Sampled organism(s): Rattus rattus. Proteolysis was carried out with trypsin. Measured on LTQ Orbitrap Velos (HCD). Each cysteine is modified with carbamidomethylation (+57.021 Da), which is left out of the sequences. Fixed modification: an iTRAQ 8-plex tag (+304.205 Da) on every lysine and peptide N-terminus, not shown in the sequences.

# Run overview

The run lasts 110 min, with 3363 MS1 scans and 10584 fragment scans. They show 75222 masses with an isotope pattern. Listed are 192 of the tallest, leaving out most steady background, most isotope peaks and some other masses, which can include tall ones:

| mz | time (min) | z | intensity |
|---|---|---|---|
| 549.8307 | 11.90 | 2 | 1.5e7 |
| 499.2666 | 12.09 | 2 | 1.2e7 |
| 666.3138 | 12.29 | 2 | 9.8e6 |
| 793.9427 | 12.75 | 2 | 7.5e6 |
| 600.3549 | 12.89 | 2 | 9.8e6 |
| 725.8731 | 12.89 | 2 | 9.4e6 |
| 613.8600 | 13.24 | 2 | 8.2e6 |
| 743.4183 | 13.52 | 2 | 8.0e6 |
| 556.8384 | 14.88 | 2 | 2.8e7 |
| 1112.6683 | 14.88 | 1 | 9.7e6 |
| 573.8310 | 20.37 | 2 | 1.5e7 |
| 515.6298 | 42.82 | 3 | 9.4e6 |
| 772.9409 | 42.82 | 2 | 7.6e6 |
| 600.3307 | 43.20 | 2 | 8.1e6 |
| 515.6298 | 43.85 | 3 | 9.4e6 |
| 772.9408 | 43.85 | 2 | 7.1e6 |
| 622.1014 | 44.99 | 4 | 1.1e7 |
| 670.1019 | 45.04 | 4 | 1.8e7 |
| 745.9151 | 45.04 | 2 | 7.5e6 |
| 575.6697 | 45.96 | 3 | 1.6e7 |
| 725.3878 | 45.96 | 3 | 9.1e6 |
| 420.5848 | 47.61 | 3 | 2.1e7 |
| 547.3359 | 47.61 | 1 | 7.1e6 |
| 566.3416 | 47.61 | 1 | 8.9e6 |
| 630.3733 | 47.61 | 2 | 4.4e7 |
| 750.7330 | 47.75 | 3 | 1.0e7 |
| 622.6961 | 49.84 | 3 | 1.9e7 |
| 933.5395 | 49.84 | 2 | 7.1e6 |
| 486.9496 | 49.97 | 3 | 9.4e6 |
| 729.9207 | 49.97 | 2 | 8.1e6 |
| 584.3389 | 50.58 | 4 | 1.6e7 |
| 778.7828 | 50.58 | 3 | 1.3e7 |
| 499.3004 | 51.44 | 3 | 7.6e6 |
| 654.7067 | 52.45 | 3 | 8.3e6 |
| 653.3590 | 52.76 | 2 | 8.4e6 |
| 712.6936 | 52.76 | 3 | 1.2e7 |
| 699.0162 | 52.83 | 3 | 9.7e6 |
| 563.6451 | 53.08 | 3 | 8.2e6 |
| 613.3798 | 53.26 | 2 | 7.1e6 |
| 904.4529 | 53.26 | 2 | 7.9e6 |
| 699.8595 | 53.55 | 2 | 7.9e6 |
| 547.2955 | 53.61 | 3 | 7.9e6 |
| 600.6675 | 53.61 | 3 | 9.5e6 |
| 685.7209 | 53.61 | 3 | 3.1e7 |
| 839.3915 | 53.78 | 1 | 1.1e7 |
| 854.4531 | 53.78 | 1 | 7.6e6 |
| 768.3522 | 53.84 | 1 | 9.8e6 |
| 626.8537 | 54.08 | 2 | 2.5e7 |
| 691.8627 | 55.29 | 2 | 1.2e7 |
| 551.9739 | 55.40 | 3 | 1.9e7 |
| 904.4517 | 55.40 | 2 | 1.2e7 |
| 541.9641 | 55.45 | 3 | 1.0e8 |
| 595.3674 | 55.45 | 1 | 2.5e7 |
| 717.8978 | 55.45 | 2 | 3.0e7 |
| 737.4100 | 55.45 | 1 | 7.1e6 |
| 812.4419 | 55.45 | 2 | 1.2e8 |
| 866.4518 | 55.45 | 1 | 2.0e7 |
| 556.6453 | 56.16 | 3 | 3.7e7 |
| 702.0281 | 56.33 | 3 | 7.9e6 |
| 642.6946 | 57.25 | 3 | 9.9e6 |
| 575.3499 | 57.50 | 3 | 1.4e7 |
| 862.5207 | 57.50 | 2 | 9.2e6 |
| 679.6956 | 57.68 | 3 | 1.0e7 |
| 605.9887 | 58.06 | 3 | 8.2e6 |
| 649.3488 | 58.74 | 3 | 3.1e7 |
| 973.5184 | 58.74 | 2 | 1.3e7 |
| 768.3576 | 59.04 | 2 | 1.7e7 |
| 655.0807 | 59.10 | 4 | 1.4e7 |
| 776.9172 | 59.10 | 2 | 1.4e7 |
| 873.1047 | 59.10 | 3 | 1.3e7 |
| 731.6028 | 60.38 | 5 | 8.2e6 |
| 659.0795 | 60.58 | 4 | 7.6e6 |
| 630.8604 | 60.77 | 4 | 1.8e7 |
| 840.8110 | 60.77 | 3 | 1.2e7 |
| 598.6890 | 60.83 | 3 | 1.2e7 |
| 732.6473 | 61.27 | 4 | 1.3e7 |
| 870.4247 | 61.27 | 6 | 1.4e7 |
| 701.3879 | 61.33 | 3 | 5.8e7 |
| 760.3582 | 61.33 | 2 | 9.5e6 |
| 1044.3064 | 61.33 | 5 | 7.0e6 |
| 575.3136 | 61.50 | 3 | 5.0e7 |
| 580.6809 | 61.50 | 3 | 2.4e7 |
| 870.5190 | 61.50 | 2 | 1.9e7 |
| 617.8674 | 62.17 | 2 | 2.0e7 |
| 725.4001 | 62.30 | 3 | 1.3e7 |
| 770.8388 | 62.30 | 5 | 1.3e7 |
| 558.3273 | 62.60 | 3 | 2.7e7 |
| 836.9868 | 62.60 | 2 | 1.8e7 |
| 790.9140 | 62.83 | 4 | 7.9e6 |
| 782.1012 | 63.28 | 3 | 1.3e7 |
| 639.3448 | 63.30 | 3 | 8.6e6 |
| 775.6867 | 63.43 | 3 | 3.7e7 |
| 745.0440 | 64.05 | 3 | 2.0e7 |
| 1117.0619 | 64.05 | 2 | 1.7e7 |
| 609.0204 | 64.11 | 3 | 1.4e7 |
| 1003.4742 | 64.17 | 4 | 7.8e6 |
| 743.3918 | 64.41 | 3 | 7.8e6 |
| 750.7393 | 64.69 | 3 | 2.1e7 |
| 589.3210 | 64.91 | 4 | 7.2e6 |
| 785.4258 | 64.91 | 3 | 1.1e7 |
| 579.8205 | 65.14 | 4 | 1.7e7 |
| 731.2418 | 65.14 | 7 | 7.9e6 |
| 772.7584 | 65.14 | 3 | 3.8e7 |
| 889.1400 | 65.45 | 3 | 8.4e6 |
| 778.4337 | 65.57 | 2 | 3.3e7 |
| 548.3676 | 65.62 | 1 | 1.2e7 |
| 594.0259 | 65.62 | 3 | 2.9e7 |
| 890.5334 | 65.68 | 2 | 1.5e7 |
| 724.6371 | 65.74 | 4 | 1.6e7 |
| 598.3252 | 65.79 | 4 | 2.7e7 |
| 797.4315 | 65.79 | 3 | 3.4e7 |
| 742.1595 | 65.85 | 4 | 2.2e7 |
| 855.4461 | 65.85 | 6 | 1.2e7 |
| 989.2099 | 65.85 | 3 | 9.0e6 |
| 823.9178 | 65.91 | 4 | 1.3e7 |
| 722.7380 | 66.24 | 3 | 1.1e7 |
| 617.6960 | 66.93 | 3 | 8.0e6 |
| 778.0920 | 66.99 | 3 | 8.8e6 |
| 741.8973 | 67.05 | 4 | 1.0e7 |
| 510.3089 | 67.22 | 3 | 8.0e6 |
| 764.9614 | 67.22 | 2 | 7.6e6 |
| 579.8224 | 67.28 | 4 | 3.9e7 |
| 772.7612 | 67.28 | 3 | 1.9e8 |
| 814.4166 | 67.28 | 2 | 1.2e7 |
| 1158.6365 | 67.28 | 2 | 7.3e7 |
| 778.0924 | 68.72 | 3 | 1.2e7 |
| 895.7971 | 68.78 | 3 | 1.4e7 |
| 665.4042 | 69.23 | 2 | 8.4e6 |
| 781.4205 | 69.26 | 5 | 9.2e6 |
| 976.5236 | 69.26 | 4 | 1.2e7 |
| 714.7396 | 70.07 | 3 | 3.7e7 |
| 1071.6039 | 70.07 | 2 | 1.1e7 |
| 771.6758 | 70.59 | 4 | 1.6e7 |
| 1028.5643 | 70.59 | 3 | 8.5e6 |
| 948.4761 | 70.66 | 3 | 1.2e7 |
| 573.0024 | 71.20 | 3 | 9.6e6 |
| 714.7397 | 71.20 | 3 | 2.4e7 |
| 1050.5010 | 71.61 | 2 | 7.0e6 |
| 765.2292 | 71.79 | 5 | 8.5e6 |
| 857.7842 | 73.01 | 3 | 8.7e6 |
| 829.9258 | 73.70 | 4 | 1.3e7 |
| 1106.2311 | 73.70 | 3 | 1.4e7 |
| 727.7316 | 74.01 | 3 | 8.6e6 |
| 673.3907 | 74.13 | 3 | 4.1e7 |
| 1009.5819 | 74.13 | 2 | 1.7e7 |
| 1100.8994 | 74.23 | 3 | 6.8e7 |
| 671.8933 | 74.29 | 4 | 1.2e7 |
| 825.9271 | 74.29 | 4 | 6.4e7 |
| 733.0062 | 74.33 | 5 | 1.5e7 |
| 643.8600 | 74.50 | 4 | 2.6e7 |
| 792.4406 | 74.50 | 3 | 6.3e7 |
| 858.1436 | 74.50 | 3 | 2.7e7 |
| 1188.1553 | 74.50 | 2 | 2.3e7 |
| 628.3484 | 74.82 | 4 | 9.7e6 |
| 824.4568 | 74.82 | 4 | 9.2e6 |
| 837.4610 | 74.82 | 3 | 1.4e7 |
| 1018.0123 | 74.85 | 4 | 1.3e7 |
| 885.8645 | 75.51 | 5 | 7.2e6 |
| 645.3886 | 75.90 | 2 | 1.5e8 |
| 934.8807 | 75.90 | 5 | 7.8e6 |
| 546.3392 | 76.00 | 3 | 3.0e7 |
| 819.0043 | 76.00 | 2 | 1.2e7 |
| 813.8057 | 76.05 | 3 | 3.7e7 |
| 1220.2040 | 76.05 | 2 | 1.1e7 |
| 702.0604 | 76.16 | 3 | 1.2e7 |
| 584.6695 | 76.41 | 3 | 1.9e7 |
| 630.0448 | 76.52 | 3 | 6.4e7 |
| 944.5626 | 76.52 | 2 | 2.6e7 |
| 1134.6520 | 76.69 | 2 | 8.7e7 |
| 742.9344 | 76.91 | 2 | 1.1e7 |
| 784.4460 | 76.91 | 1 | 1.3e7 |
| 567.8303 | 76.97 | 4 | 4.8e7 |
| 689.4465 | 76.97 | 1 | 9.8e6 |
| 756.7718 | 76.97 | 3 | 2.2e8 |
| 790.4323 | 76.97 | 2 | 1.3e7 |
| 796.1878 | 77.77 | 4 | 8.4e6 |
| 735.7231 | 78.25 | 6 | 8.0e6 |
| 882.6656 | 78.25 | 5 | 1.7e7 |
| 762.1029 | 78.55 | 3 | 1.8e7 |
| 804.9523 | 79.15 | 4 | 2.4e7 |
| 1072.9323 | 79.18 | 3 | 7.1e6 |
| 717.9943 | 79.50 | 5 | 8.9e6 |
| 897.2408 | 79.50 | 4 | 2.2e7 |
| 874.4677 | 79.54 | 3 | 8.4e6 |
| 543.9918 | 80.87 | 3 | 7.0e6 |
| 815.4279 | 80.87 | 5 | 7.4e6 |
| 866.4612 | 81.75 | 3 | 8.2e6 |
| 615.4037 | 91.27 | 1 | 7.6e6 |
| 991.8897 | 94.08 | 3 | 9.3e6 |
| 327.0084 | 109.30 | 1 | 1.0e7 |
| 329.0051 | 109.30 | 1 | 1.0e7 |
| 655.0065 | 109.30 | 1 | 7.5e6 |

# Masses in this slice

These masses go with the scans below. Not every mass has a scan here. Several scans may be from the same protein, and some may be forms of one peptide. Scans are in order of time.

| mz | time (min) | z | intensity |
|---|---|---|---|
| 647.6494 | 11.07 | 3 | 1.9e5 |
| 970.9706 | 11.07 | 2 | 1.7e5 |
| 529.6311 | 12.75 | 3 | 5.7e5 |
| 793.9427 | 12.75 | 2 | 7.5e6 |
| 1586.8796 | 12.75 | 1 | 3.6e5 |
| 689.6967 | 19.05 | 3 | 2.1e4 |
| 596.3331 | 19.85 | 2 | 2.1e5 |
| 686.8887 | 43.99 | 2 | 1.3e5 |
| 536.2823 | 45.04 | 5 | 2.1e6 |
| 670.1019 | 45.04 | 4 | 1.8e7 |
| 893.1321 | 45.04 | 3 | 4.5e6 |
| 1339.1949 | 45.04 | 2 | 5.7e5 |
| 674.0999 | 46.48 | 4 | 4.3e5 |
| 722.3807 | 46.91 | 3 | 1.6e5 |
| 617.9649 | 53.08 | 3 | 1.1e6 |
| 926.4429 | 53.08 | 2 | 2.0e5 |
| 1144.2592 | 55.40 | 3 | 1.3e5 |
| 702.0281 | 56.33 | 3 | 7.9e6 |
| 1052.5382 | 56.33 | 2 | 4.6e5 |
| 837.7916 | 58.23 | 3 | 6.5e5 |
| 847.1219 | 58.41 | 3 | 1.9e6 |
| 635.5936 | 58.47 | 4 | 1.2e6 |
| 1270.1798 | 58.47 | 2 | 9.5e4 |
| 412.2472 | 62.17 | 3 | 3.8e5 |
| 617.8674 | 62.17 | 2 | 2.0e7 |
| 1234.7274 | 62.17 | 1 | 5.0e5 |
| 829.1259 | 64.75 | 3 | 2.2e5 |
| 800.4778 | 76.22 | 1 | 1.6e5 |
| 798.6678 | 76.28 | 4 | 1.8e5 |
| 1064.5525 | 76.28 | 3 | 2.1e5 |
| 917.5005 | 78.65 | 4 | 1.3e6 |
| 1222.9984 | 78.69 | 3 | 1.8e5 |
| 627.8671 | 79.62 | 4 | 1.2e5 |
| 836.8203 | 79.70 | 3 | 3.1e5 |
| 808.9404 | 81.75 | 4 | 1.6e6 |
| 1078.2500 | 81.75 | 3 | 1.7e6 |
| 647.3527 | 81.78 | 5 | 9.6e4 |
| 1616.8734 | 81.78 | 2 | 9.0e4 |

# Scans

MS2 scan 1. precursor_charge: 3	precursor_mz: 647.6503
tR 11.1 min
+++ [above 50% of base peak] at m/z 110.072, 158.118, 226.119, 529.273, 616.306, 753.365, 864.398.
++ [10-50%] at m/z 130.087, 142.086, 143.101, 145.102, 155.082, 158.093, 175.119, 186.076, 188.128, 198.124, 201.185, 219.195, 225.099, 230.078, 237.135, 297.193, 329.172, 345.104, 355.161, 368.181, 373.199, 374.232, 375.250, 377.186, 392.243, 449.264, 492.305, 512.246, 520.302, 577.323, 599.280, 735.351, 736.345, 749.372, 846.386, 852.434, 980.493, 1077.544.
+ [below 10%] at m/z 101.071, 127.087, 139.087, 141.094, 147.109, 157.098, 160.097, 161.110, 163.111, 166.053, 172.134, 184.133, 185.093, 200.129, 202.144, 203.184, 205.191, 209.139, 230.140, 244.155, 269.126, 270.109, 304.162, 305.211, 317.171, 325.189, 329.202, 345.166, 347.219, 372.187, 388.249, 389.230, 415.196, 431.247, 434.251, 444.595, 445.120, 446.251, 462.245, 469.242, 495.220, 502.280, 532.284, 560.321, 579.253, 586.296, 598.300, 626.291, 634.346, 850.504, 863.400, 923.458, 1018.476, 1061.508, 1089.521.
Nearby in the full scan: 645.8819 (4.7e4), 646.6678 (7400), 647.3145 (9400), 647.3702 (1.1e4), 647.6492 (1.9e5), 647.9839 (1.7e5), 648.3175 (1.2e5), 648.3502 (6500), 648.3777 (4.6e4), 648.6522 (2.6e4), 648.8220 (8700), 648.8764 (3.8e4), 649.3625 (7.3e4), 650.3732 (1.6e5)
Labelled peaks: y1 at 175.119; y2 at 304.162; y4 at 529.273; y5 at 616.306; y6 at 753.365; y6++ at 377.186; y7 at 852.434; y9 at 980.493; y10 at 1077.544; b1 at 392.243; b2 at 449.264; b3 at 520.302; b4 at 577.323; b5 at 634.346; b6 at 749.372; b7 at 864.398; b9 at 1018.476; b10 at 1089.521; y1-NH3 at 158.093; y3-NH3 at 415.196; y4-NH3 at 512.246; y5-H2O at 598.300; y5-NH3 at 599.280; y6-H2O at 735.351; y6-NH3 at 736.345; y6-H2O++ at 368.181; b7-H2O at 846.386; a3 at 492.305; a10 at 1061.508; int(PG-CO) at 127.087; int(PG) at 155.082; int(SP-CO) at 157.098; int(SP) at 185.093; int(PQ-CO) at 198.124; int(VH-CO) at 209.139; int(HS) at 225.099; int(PQ) at 226.119; int(GGD) at 230.078; int(VH) at 237.135; int(DPG) at 270.109; int(PGAV) at 325.189; int(GGDD) at 345.104; int(PQE) at 355.161; int(PGAVH) at 462.245; imm Q at 101.071; imm H at 110.072; intact tag at 305.211
Shortlist:
1) SGAGGDDPGAVHSPQER (confidence 0.99)

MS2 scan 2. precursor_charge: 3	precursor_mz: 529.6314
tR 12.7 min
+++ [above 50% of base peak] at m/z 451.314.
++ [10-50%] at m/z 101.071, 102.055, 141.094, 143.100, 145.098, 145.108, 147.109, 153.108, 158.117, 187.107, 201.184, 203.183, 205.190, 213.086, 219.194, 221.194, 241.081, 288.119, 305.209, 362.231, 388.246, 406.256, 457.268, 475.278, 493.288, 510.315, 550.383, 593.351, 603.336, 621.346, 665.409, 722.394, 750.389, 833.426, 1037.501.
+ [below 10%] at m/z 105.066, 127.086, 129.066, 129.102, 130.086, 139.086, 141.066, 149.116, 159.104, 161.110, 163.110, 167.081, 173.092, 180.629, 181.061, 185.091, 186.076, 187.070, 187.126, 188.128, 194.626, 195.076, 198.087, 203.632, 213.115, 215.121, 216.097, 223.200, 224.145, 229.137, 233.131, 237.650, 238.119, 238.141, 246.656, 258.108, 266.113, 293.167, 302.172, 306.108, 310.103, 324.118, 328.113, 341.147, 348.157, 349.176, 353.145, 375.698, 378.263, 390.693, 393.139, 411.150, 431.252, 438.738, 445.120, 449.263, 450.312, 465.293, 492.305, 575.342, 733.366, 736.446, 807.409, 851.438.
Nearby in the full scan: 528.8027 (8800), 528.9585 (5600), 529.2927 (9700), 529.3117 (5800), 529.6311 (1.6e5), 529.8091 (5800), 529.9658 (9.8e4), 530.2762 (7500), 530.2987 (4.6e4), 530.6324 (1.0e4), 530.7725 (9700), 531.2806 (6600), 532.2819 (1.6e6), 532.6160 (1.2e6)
Labelled peaks: y1 at 451.314; y2 at 550.383; y3 at 665.409; y4 at 736.446; b1 at 406.256; b2 at 493.288; b3 at 621.346; b4 at 750.389; b5 at 851.438; b7 at 1037.501; b2-H2O at 475.278; b3-H2O at 603.336; b4-NH3 at 733.366; b5-H2O at 833.426; a1 at 378.263; a2 at 465.293; a3 at 593.351; a4 at 722.394; int(TAD) at 288.119; imm Q at 101.071; imm E at 102.055; intact tag at 305.209
Shortlist:
1) TSQETADVK (confidence 0.99)

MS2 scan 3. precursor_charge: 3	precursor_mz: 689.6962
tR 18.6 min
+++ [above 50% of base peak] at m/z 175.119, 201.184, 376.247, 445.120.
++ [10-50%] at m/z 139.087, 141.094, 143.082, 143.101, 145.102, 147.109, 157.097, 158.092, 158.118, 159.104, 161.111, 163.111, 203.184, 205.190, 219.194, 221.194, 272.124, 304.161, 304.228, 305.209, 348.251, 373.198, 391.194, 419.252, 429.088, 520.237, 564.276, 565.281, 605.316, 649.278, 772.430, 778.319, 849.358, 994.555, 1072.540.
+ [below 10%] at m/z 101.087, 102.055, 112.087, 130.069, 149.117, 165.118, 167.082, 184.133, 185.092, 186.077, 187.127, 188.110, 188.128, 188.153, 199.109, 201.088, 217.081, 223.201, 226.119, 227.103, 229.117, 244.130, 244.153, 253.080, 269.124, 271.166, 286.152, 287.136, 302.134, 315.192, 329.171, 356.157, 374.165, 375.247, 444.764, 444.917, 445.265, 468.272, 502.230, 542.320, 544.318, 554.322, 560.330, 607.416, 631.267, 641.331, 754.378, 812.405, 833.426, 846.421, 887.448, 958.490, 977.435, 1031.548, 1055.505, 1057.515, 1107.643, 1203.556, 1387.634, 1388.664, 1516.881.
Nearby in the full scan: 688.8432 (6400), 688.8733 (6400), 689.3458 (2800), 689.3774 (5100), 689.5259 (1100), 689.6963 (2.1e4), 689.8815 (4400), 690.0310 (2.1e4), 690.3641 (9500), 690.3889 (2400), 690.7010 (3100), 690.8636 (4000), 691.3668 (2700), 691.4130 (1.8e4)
Labelled peaks: y1 at 175.119; y2 at 304.161; y3 at 391.194; y4 at 520.237; y5 at 649.278; y6 at 778.319; y7 at 849.358; y8++ at 641.331; y10++ at 754.378; y12++ at 846.421; b1 at 376.247; b3 at 560.330; y1-NH3 at 158.092; y2-H2O at 286.152; y2-NH3 at 287.136; y3-NH3 at 374.165; y4-H2O at 502.230; y5-H2O at 631.267; b3-H2O at 542.320; a1 at 348.251; imm E at 102.055; imm R-NH3 at 112.087; intact tag at 305.209
Shortlist:
1) APSPEKAEEESER (confidence 0.99)

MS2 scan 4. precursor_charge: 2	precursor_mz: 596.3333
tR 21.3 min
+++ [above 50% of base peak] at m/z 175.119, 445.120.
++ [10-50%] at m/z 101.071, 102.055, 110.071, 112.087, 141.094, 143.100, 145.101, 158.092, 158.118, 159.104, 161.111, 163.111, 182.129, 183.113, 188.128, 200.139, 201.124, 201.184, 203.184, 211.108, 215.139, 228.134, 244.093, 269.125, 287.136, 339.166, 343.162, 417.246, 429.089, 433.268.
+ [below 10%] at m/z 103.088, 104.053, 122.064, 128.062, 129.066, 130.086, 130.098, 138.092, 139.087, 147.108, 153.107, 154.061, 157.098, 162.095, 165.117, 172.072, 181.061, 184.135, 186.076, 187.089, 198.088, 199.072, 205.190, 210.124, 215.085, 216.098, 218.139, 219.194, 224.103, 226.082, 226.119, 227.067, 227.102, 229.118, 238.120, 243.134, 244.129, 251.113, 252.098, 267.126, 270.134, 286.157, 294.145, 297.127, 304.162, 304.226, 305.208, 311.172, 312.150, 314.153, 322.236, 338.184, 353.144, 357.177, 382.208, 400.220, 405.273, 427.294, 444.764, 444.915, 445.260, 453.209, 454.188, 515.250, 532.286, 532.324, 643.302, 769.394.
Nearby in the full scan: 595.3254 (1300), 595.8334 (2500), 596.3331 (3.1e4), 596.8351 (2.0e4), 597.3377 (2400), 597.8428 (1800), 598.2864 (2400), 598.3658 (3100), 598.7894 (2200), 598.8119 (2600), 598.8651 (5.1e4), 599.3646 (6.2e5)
Labelled peaks: y1 at 175.119; y2 at 304.162; y3 at 417.246; y4 at 532.286; b1 at 433.268; b2 at 532.324; y1-NH3 at 158.092; y2-H2O at 286.157; y2-NH3 at 287.136; y3-NH3 at 400.220; y4-NH3 at 515.250; y5-NH3 at 643.302; a1 at 405.273; int(VQD) at 343.162; int(QDL) at 357.177; imm Q at 101.071; imm E at 102.055; imm R-NH3 at 112.087; intact tag at 305.208
Shortlist:
1) QVQDLER (confidence 0.99)

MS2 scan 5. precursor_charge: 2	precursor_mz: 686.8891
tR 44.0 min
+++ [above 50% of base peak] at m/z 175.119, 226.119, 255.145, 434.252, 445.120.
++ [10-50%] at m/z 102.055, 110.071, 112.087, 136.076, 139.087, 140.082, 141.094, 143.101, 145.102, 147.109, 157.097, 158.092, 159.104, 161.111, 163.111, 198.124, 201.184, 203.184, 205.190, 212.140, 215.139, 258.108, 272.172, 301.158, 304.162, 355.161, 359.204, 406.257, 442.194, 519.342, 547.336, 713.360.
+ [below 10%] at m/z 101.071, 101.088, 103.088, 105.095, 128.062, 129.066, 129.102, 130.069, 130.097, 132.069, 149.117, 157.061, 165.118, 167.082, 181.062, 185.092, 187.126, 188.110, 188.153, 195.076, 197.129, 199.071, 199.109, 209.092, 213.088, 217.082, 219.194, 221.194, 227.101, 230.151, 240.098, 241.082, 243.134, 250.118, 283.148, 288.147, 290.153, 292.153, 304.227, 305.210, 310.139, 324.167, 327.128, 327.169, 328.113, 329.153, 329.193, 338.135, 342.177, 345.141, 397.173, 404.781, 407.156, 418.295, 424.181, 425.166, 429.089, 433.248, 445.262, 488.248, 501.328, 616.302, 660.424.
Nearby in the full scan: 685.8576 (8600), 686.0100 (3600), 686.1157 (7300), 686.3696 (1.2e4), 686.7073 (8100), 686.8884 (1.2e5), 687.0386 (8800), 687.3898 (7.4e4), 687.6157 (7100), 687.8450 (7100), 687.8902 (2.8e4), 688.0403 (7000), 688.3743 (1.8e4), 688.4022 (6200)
Labelled peaks: y1 at 175.119; y2 at 272.172; y3 at 359.204; y4 at 488.248; y5 at 616.302; y6 at 713.360; b1 at 434.252; b2 at 547.336; b3 at 660.424; y1-NH3 at 158.092; y2-NH3 at 255.145; y3-NH3 at 342.177; a1 at 406.257; a2 at 519.342; int(QES-H2O) at 327.128; int(QES) at 345.141; int(PQE) at 355.161; int(PQES) at 442.194; imm Q at 101.071; imm E at 102.055; imm R-NH3 at 112.087; intact tag at 305.210
Shortlist:
1) ELIPQESPR (confidence 0.99)

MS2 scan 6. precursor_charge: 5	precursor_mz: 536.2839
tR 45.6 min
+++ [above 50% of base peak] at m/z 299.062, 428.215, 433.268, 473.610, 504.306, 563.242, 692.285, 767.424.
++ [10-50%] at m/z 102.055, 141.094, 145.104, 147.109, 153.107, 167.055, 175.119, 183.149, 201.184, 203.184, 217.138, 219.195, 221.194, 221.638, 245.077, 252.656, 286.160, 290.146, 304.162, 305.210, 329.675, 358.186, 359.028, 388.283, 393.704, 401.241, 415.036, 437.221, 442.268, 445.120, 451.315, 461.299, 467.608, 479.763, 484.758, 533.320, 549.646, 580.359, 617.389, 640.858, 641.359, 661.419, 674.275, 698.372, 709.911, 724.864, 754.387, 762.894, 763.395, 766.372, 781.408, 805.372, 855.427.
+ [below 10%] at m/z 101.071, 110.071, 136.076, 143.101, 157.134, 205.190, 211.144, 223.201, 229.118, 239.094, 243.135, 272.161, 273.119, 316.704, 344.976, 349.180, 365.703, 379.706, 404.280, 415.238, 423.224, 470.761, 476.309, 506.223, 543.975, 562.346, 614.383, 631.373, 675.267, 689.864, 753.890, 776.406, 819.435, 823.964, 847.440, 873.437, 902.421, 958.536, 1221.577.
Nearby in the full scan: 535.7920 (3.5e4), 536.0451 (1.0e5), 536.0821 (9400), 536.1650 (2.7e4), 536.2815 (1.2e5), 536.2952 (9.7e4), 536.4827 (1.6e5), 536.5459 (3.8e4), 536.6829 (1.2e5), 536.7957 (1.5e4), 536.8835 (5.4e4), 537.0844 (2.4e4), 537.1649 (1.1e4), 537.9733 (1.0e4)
Labelled peaks: y1 at 175.119; y2 at 290.146; y4 at 506.223; y5 at 563.242; y6 at 692.285; y7 at 805.372; y8 at 902.421; b1 at 442.268; b1++ at 221.638; b2++ at 286.160; b3++ at 329.675; b4++ at 358.186; b5++ at 393.704; b6 at 873.437; b6++ at 437.221; b8++ at 709.911; b8+++ at 473.610; b10++ at 823.964; b10+++ at 549.646; y2-NH3 at 273.119; y6-H2O at 674.275; y6-NH3 at 675.267; b4-H2O++ at 349.180; b6-H2O at 855.427; b6-H2O++ at 428.215; b7-H2O++ at 484.758; int(ASI) at 272.161; int(KID) at 661.419; imm E at 102.055; imm H at 110.071; intact tag at 305.210
Shortlist:
1) HESGASIKIDEPLEGSEDR (confidence 0.99)

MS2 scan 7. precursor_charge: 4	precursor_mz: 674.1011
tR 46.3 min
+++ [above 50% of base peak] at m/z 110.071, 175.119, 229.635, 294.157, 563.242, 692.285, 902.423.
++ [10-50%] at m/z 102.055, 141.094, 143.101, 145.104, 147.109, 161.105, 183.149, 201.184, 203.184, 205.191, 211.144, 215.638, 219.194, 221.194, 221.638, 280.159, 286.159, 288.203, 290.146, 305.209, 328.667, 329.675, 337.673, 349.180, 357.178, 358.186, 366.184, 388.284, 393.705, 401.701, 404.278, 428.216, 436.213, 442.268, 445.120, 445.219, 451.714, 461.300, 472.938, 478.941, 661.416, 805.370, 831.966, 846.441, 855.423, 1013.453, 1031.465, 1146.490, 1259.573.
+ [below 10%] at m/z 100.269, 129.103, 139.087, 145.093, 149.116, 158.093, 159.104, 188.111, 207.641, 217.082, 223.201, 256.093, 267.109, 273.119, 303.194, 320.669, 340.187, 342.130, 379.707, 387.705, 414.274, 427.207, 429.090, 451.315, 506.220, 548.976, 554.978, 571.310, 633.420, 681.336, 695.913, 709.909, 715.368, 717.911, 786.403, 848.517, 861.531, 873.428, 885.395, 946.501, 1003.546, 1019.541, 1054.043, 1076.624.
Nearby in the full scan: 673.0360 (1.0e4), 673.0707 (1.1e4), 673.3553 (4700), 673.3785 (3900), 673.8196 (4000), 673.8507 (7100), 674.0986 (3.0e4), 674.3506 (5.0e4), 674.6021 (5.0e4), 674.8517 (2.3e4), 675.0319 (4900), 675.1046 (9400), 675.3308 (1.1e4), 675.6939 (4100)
Labelled peaks: no assignments
Shortlist: unidentified

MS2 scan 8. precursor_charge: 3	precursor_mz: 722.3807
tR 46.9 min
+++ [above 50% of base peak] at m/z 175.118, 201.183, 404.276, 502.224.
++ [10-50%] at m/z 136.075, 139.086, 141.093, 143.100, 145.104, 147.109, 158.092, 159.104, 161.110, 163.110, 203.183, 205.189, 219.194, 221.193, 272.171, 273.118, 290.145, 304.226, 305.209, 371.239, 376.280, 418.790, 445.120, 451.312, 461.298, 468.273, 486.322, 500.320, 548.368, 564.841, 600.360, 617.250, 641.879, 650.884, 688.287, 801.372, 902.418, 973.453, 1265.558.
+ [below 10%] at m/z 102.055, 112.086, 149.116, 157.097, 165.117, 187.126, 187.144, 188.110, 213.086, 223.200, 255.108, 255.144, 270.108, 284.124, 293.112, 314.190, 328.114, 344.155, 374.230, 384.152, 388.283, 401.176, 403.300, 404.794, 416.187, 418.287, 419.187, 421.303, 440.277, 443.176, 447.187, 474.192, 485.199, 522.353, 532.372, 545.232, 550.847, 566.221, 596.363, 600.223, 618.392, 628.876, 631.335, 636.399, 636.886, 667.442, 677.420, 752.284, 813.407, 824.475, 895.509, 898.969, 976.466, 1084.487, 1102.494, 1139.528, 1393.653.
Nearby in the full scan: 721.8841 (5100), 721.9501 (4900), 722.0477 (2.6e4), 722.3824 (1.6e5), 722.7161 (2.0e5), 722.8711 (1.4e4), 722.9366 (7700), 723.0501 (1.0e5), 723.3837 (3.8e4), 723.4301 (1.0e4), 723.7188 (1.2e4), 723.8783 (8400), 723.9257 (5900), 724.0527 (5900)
Labelled peaks: y1 at 175.118; y2 at 290.145; y3 at 419.187; y4 at 566.221; y6 at 752.284; b1 at 404.276; b2++ at 418.790; b3++ at 500.320; b4++ at 564.841; b5++ at 600.360; b6++ at 650.884; y1-NH3 at 158.092; y2-NH3 at 273.118; y3-H2O at 401.176; y4-CH4SO at 502.224; y5-CH4SO at 617.250; y6-CH4SO at 688.287; y7-CH4SO at 801.372; y8-CH4SO at 902.418; y9-CH4SO at 973.453; y10-CH4SO at 1102.494; y11-CH4SO at 1265.558; b6-H2O++ at 641.879; a1 at 376.280; int(IADM(+15.99)) at 447.187; imm E at 102.055; imm R-NH3 at 112.086; imm Y at 136.075; intact tag at 305.209
Shortlist:
1) VKYEATIADM(+15.99)EDR (confidence 0.99)

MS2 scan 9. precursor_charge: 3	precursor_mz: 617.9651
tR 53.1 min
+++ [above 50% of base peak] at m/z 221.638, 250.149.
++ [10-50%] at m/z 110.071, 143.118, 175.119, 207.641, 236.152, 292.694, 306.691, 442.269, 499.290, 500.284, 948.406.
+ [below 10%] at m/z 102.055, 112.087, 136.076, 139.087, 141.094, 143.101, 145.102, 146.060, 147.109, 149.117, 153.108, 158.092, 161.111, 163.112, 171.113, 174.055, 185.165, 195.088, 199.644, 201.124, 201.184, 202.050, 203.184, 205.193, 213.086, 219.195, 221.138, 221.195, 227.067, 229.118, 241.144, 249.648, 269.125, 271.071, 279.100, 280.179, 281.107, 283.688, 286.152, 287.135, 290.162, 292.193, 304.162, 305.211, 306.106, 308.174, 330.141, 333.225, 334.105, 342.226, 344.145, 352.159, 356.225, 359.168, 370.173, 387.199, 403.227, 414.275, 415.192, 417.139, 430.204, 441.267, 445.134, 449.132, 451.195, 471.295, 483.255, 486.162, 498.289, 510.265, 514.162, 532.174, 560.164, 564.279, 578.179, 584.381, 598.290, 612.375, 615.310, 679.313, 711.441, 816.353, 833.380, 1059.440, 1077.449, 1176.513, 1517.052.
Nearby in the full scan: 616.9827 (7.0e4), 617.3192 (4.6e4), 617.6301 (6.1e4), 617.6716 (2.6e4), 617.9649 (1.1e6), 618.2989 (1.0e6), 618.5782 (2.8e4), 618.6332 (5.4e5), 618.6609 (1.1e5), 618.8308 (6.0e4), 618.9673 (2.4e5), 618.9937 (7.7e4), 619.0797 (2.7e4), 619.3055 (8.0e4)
Labelled peaks: y1 at 175.119; y2 at 304.162; y3 at 451.195; y4 at 564.279; b1 at 442.269; b1++ at 221.638; b2 at 499.290; b2++ at 250.149; b3 at 612.375; b3++ at 306.691; b4 at 711.441; b4++ at 356.225; y1-NH3 at 158.092; y2-H2O at 286.152; y2-NH3 at 287.135; y3-CH4SO at 387.199; y4-CH4SO at 500.284; y5-CH4SO at 615.310; y6-CH4SO at 833.380; y7-CH4SO at 948.406; y8-CH4SO at 1077.449; y9-CH4SO at 1176.513; b2-H2O++ at 241.144; a1 at 414.275; a2 at 471.295; a3 at 584.381; int(GI-CO) at 143.118; int(GI) at 171.113; int(VE-CO) at 201.124; int(VE) at 229.118; int(DW(+31.99)-CO) at 306.106; int(DW(+31.99)) at 334.105; int(VED) at 344.145; int(DW(+31.99)D) at 449.132; int(EDW(+31.99)D) at 578.179; imm E at 102.055; imm H at 110.071; imm R-NH3 at 112.087; intact tag at 305.211
Shortlist:
1) HGIVEDW(+31.99)DLM(+15.99)ER (confidence 0.85)

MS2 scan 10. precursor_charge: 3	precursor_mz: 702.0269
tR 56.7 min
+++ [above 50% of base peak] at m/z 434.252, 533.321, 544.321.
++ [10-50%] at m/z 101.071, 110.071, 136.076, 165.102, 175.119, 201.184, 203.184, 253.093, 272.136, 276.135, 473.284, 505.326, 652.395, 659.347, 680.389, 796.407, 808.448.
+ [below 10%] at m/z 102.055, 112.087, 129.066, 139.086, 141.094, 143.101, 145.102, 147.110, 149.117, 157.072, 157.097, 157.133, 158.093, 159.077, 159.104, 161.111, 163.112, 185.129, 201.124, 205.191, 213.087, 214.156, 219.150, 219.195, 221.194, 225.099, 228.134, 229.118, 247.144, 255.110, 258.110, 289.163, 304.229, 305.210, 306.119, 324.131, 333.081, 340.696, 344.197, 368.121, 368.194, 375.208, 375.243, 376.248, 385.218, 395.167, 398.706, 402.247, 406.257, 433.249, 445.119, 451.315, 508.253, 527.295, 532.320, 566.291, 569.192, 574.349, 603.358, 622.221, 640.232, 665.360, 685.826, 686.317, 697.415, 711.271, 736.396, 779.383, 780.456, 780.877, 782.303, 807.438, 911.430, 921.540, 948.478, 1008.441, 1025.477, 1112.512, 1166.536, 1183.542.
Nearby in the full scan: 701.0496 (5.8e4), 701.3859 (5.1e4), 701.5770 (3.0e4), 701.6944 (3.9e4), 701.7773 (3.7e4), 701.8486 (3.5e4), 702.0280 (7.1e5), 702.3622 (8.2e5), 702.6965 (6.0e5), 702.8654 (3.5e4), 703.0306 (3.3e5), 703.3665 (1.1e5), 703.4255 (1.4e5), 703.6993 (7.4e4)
Labelled peaks: y1 at 175.119; y2 at 289.163; y3 at 402.247; y4 at 473.284; y5 at 544.321; y6 at 659.347; y7 at 796.407; y7++ at 398.706; y8 at 911.430; y9 at 1025.477; y10 at 1112.512; y11 at 1183.542; b1 at 434.252; b2 at 533.321; b3 at 680.389; b4 at 808.448; b5 at 921.540; b11++ at 780.877; y1-NH3 at 158.093; y2-NH3 at 272.136; y3-NH3 at 385.218; y5-NH3 at 527.295; y7-NH3 at 779.383; y9-NH3 at 1008.441; y11-NH3 at 1166.536; a1 at 406.257; a2 at 505.326; a3 at 652.395; a4 at 780.456; int(IA-CO) at 157.133; int(AS) at 159.077; int(IA) at 185.129; int(VF-CO) at 219.150; int(DH-CO) at 225.099; int(IN) at 228.134; int(VF) at 247.144; int(DH) at 253.093; int(DAA) at 258.110; int(FQ) at 276.135; int(HDA) at 324.131; int(DHD) at 368.121; int(VFQ) at 375.208; int(HDAA) at 395.167; imm Q at 101.071; imm E at 102.055; imm H at 110.071; imm R-NH3 at 112.087; intact tag at 305.210
Shortlist:
1) EVFQIASNDHDAAINR (confidence 0.99)

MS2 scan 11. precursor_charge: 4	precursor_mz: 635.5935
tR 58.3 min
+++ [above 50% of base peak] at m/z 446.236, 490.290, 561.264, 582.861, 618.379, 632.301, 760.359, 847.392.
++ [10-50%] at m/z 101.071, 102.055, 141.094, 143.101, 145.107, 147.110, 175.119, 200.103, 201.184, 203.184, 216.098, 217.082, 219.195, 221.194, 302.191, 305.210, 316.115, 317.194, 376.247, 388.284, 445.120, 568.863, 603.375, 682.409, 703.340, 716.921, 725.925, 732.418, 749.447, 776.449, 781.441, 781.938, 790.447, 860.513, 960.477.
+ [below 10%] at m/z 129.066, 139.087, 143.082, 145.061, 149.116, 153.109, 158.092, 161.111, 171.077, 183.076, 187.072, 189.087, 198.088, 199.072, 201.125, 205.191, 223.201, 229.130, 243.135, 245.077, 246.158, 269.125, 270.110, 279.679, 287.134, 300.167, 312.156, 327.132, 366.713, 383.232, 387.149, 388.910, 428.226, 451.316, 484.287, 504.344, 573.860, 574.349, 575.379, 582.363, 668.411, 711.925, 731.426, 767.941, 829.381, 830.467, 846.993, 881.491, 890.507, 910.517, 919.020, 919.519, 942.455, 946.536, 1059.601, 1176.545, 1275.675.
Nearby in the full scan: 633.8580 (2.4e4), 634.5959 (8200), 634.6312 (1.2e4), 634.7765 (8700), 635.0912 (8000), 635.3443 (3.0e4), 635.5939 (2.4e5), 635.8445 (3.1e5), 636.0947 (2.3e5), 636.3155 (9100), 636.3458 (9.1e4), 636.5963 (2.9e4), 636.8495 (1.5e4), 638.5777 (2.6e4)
Labelled peaks: y1 at 175.119; y2 at 246.158; y3 at 317.194; y4 at 446.236; y5 at 561.264; y6 at 632.301; y7 at 703.340; y8 at 760.359; y9 at 847.392; y10 at 960.477; y12 at 1176.545; b1 at 376.247; b2 at 490.290; b3 at 603.375; b4 at 732.418; b5++ at 582.861; b6++ at 618.379; b7++ at 682.409; b8++ at 725.925; b9++ at 790.447; b10++ at 846.993; b11++ at 890.507; b12++ at 919.020; y1-NH3 at 158.092; y2-NH3 at 229.130; y3-NH3 at 300.167; y4-H2O at 428.226; y9-H2O at 829.381; y10-H2O at 942.455; b5-H2O++ at 573.860; b5-NH3++ at 574.349; b8-H2O++ at 716.921; b9-H2O++ at 781.441; b9-NH3++ at 781.938; b11-H2O++ at 881.491; b12-NH3++ at 910.517; a3 at 575.379; int(GA) at 129.066; int(AA) at 143.082; int(SG) at 145.061; int(AD) at 187.072; int(SE-CO) at 189.087; int(QS-H2O) at 198.088; int(SE-H2O) at 199.072; int(AQ) at 200.103; int(LS) at 201.125; int(QS) at 216.098; int(SE) at 217.082; int(LE) at 243.135; int(DE) at 245.077; int(AQS-H2O) at 269.125; int(AQS) at 287.134; int(ADE) at 316.115; int(AADE) at 387.149; int(KA) at 504.344; imm Q at 101.071; imm E at 102.055; intact tag at 305.210; b12++ isotope at 919.519
Shortlist:
1) ANLEKAQSELSGAADEAAR (confidence 0.99)

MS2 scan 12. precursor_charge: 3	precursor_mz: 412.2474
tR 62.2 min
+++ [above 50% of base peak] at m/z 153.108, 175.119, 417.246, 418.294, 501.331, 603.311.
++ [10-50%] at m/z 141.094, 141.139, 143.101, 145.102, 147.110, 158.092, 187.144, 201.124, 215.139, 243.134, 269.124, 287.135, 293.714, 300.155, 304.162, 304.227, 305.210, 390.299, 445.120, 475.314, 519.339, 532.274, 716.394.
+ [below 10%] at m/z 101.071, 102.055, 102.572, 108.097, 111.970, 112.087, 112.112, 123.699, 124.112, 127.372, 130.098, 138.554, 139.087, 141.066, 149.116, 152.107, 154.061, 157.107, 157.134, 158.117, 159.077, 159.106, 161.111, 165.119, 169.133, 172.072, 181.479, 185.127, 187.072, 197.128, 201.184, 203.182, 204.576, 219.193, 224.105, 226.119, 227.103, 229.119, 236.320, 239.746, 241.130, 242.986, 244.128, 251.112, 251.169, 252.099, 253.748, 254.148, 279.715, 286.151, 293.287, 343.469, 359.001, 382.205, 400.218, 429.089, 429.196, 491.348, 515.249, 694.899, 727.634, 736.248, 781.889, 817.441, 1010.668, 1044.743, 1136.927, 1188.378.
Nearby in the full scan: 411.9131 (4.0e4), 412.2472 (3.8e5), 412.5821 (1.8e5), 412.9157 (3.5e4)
Labelled peaks: y1 at 175.119; y2 at 304.162; y3 at 417.246; y4 at 532.274; y5 at 603.311; y6 at 716.394; y7 at 817.441; b1 at 418.294; b2 at 519.339; y1-H2O at 157.107; y1-NH3 at 158.092; y2-H2O at 286.151; y2-NH3 at 287.135; y3-NH3 at 400.218; y4-NH3 at 515.249; b2-H2O at 501.331; a1 at 390.299; a2 at 491.348; int(LA-CO) at 157.134; int(AD-CO) at 159.077; int(LA) at 185.127; int(AD) at 187.072; int(TL-CO) at 187.144; int(TL-H2O) at 197.128; int(DI-CO) at 201.124; int(TL) at 215.139; int(DI) at 229.119; int(IE) at 243.134; int(LAD) at 300.155; int(ADIE) at 429.196; imm E at 102.055; imm R-NH3 at 112.087; intact tag at 305.210
Shortlist:
1) LTLADIER (confidence 0.99)

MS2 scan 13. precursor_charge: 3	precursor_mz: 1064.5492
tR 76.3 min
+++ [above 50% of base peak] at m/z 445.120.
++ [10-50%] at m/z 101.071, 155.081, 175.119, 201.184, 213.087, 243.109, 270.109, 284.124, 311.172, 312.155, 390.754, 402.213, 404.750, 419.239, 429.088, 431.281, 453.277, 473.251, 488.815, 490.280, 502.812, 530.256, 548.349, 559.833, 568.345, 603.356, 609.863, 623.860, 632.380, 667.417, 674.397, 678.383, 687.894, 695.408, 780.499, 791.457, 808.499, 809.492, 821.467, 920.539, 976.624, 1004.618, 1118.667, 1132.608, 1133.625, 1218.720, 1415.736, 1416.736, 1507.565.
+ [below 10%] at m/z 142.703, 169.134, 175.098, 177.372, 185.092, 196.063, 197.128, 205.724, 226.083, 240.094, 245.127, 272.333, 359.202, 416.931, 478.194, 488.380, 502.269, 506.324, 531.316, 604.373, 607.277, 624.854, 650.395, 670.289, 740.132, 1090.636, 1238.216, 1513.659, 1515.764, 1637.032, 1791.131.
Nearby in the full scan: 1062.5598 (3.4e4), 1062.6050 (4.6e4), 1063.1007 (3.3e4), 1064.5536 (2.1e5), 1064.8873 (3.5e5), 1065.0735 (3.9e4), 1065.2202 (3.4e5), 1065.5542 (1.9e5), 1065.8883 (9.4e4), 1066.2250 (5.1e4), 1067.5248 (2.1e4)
Labelled peaks: y1 at 175.119; y3 at 419.239; y4 at 490.280; y5 at 603.356; y6 at 674.397; y7 at 821.467; y8 at 920.539; y10 at 1132.608; y13 at 1415.736; b2 at 548.349; b3 at 695.408; b4 at 808.499; b4++ at 404.750; b5++ at 453.277; b6 at 1004.618; b6++ at 502.812; b7 at 1118.667; b7++ at 559.833; b8++ at 623.860; b9++ at 687.894; y3-NH3 at 402.213; y4-NH3 at 473.251; b2-NH3 at 531.316; b3-NH3 at 678.383; b4-NH3 at 791.457; a3 at 667.417; a4 at 780.499; a6 at 976.624; int(PG) at 155.081; int(PV-CO) at 169.134; int(DP-CO) at 185.092; int(PV) at 197.128; int(DP) at 213.087; int(NQ) at 243.109; int(PF) at 245.127; int(DPG) at 270.109; int(PGE) at 284.124; int(PVN) at 311.172; int(PDV) at 312.155; int(PDVFA) at 530.256; imm Q at 101.071; b4 isotope at 809.492; y10 isotope at 1133.625; y13 isotope at 1416.736
Shortlist:
1) SRFLPVNQQASEDPGEPDVFAIAPFR (confidence 0.99)

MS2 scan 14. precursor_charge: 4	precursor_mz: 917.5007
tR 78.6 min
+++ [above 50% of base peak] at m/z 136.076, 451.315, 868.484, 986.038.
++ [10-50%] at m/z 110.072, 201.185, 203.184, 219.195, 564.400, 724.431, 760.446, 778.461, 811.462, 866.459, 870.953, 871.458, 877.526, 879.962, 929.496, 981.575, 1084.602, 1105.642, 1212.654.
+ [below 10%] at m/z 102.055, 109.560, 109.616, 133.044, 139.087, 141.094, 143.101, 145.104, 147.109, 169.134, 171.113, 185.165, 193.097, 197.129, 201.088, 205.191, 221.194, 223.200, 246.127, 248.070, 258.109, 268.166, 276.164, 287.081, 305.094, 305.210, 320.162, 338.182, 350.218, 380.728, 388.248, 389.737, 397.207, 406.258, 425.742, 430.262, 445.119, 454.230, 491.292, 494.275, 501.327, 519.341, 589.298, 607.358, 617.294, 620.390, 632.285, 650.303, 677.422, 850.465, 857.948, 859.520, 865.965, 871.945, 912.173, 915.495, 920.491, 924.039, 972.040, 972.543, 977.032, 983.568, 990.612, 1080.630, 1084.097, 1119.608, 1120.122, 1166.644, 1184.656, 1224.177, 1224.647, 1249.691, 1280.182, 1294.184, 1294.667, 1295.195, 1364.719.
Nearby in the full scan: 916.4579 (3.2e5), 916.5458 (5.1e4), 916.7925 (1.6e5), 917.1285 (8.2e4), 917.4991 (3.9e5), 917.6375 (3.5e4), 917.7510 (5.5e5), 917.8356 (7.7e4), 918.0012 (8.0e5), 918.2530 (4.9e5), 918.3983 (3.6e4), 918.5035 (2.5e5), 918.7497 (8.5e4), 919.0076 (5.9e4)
Labelled peaks: y1 at 451.315; y2 at 564.400; y3 at 724.431; y4 at 811.462; y5 at 868.484; y6 at 981.575; y6++ at 491.292; y7 at 1080.630; b1 at 406.258; b2 at 519.341; b3 at 620.390; b4 at 677.422; b5 at 778.461; b6 at 877.526; b7 at 990.612; b8 at 1105.642; b10 at 1249.691; b11 at 1364.719; b15++ at 879.962; b16++ at 929.496; b17++ at 986.038; b19++ at 1084.097; b20++ at 1119.608; b22++ at 1212.654; b23++ at 1294.184; y5-H2O at 850.465; y5-H2O++ at 425.742; b2-H2O at 501.327; b5-H2O at 760.446; b6-H2O at 859.520; b15-H2O++ at 870.953; b16-H2O++ at 920.491; b17-H2O++ at 977.032; int(PV-CO) at 169.134; int(VA) at 171.113; int(PV) at 197.129; int(AE) at 201.088; int(SC) at 248.070; int(AEG) at 258.109; int(PVA) at 268.166; int(GSC-H2O) at 287.081; int(GSC) at 305.094; int(GYV) at 320.162; int(VTH) at 338.182; int(HVI) at 350.218; int(PVAE) at 397.207; int(PVAEG) at 454.230; int(PVAEGY) at 617.294; imm E at 102.055; imm H at 110.072; imm C(cam) at 133.044; imm Y at 136.076; intact tag at 305.210; b15-H2O++ isotope at 871.458; b15-H2O++ 2nd isotope at 871.945; b19++ isotope at 1084.602; b20++ isotope at 1120.122; b23++ isotope at 1294.667
Shortlist:
1) TLTGTVIDSGDGVTHVIPVAEGYVIGSCIK (confidence 0.99)

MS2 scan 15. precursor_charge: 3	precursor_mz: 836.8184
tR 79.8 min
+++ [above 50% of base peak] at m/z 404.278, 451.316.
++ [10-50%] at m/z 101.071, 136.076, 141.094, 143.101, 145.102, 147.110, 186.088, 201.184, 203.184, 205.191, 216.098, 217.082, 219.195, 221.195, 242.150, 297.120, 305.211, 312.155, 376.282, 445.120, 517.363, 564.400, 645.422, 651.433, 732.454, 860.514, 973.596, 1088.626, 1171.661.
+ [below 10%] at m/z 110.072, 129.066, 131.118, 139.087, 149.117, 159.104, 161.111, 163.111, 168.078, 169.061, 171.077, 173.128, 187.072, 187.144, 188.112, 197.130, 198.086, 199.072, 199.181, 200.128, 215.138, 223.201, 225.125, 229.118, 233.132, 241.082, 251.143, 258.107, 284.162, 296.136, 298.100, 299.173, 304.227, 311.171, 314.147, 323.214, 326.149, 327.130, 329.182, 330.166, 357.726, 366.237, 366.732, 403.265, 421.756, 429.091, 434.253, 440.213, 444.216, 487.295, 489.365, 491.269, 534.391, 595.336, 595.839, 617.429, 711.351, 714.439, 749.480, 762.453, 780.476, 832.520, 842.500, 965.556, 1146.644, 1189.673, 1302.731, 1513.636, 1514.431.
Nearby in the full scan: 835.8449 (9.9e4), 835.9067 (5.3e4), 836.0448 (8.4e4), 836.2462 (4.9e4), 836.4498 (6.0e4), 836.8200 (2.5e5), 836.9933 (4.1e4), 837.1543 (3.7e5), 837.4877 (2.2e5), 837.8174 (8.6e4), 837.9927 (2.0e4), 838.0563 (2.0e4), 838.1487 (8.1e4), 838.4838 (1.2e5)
Labelled peaks: y1 at 451.316; y2 at 564.400; y3 at 651.433; y4 at 780.476; y6 at 965.556; b1 at 404.278; b2 at 517.363; b3 at 645.422; b4 at 732.454; b5 at 860.514; b6 at 973.596; b7 at 1088.626; b8 at 1189.673; y8-NH3++ at 595.336; b4-H2O at 714.439; b5-H2O at 842.500; b8-H2O at 1171.661; a1 at 376.282; a2 at 489.365; a3 at 617.429; a5 at 832.520; int(QG) at 186.088; int(TL-CO) at 187.144; int(TL-H2O) at 197.130; int(QS-H2O) at 198.086; int(DT-H2O) at 199.072; int(TL) at 215.138; int(QS) at 216.098; int(DT) at 217.082; int(LD) at 229.118; int(LQ) at 242.150; int(QE) at 258.107; int(LQG) at 299.173; int(LQS-H2O) at 311.171; int(LDT-H2O) at 312.155; int(QGQ) at 314.147; int(LQS) at 329.182; int(LDT) at 330.166; imm Q at 101.071; intact tag at 305.211; y8-NH3++ isotope at 595.839
Shortlist:
1) VLQSQLDTLLQGQESIK (confidence 0.99)

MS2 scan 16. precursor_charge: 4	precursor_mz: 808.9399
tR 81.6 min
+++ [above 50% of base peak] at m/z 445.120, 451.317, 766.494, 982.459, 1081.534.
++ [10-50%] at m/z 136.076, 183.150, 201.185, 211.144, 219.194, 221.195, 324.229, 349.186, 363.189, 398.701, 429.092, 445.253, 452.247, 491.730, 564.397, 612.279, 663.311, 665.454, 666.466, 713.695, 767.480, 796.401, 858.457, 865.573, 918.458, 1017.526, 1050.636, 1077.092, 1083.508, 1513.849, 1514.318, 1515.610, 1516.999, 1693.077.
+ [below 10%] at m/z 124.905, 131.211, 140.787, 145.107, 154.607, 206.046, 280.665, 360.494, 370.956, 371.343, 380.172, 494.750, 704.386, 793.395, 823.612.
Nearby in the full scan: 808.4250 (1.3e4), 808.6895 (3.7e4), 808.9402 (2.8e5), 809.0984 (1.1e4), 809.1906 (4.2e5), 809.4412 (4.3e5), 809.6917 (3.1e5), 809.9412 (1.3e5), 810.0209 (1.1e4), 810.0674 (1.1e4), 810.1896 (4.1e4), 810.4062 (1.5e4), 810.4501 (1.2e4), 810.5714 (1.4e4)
Labelled peaks: y1 at 451.317; y2 at 564.397; y3 at 665.454; y4 at 766.494; y5 at 865.573; y7 at 1050.636; b1 at 452.247; b2 at 612.279; b4 at 796.401; b6 at 982.459; b7 at 1081.534; y3-H2O++ at 324.229; b6-CH4SO at 918.458; b7-CH4SO at 1017.526; int(PL-CO) at 183.150; int(PL) at 211.144; imm Y at 136.076; y3 isotope at 666.466
Shortlist:
1) M(+15.99)CLAADVPLIESGTAGYLGQVTTIK (confidence 0.90)

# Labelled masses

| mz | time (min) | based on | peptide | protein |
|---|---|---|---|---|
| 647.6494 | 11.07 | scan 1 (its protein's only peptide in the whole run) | SGAGGDDPGAVHSPQER | Heatr6 (rests on one peptide) |
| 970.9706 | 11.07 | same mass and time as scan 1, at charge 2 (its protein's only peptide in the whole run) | SGAGGDDPGAVHSPQER | Heatr6 (rests on one peptide) |
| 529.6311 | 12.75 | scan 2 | TSQETADVK | Nup93 |
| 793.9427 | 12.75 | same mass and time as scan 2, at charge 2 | TSQETADVK | Nup93 |
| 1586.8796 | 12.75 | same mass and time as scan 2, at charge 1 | TSQETADVK | Nup93 |
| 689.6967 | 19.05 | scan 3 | APSPEKAEEESER | Asns |
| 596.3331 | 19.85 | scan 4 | QVQDLER | Upf2 |
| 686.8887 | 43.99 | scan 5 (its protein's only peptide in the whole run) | ELIPQESPR | Ess2 (rests on one peptide) |
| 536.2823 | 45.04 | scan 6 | HESGASIKIDEPLEGSEDR | Hnrnpk |
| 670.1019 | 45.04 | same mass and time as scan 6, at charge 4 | HESGASIKIDEPLEGSEDR | Hnrnpk |
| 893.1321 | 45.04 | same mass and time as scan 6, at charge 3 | HESGASIKIDEPLEGSEDR | Hnrnpk |
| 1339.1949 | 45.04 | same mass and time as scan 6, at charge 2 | HESGASIKIDEPLEGSEDR | Hnrnpk |
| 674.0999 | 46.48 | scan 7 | no label | - |
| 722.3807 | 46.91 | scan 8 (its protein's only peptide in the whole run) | VKYEATIADM(+15.99)EDR | Myh14 (rests on one peptide) |
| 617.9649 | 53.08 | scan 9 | HGIVEDW(+31.99)DLM(+15.99)ER | Actr3 |
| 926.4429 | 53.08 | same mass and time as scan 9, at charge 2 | HGIVEDW(+31.99)DLM(+15.99)ER | Actr3 |
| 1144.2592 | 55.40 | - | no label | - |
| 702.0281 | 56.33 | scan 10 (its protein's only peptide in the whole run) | EVFQIASNDHDAAINR | Appl1 (rests on one peptide) |
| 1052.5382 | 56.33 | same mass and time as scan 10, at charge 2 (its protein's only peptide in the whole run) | EVFQIASNDHDAAINR | Appl1 (rests on one peptide) |
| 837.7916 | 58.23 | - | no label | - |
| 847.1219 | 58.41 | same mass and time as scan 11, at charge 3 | ANLEKAQSELSGAADEAAR | Atp5f1d |
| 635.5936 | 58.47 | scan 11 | ANLEKAQSELSGAADEAAR | Atp5f1d |
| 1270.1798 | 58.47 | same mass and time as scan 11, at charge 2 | ANLEKAQSELSGAADEAAR | Atp5f1d |
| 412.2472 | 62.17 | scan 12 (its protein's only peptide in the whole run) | LTLADIER | Slc25a12 (rests on one peptide) |
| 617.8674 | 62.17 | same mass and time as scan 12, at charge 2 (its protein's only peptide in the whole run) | LTLADIER | Slc25a12 (rests on one peptide) |
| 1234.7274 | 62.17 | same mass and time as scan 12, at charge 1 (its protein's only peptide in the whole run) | LTLADIER | Slc25a12 (rests on one peptide) |
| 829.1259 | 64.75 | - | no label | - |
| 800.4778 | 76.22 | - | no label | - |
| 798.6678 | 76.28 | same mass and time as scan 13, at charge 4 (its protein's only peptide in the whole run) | SRFLPVNQQASEDPGEPDVFAIAPFR | RCG55996 (A6IAZ6) (rests on one peptide) |
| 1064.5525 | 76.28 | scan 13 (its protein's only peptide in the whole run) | SRFLPVNQQASEDPGEPDVFAIAPFR | RCG55996 (A6IAZ6) (rests on one peptide) |
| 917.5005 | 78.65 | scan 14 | TLTGTVIDSGDGVTHVIPVAEGYVIGSCIK | Actr3 |
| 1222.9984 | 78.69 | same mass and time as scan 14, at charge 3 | TLTGTVIDSGDGVTHVIPVAEGYVIGSCIK | Actr3 |
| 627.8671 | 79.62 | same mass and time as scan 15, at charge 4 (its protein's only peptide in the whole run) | VLQSQLDTLLQGQESIK | Trim2 (rests on one peptide) |
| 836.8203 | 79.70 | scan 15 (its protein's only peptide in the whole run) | VLQSQLDTLLQGQESIK | Trim2 (rests on one peptide) |
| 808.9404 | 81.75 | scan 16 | M(+15.99)CLAADVPLIESGTAGYLGQVTTIK | Uba2 |
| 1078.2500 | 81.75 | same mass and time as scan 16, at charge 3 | M(+15.99)CLAADVPLIESGTAGYLGQVTTIK | Uba2 |
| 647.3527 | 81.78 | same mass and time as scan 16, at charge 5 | M(+15.99)CLAADVPLIESGTAGYLGQVTTIK | Uba2 |
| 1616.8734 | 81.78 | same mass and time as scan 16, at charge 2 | M(+15.99)CLAADVPLIESGTAGYLGQVTTIK | Uba2 |

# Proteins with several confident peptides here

- Scans 9 and 14: 2 peptides of Actin-related protein 3 (Actr3, Q4V7C7, Rattus norvegicus). These scans cover residues 80-91 and 162-191 of its 418 residues.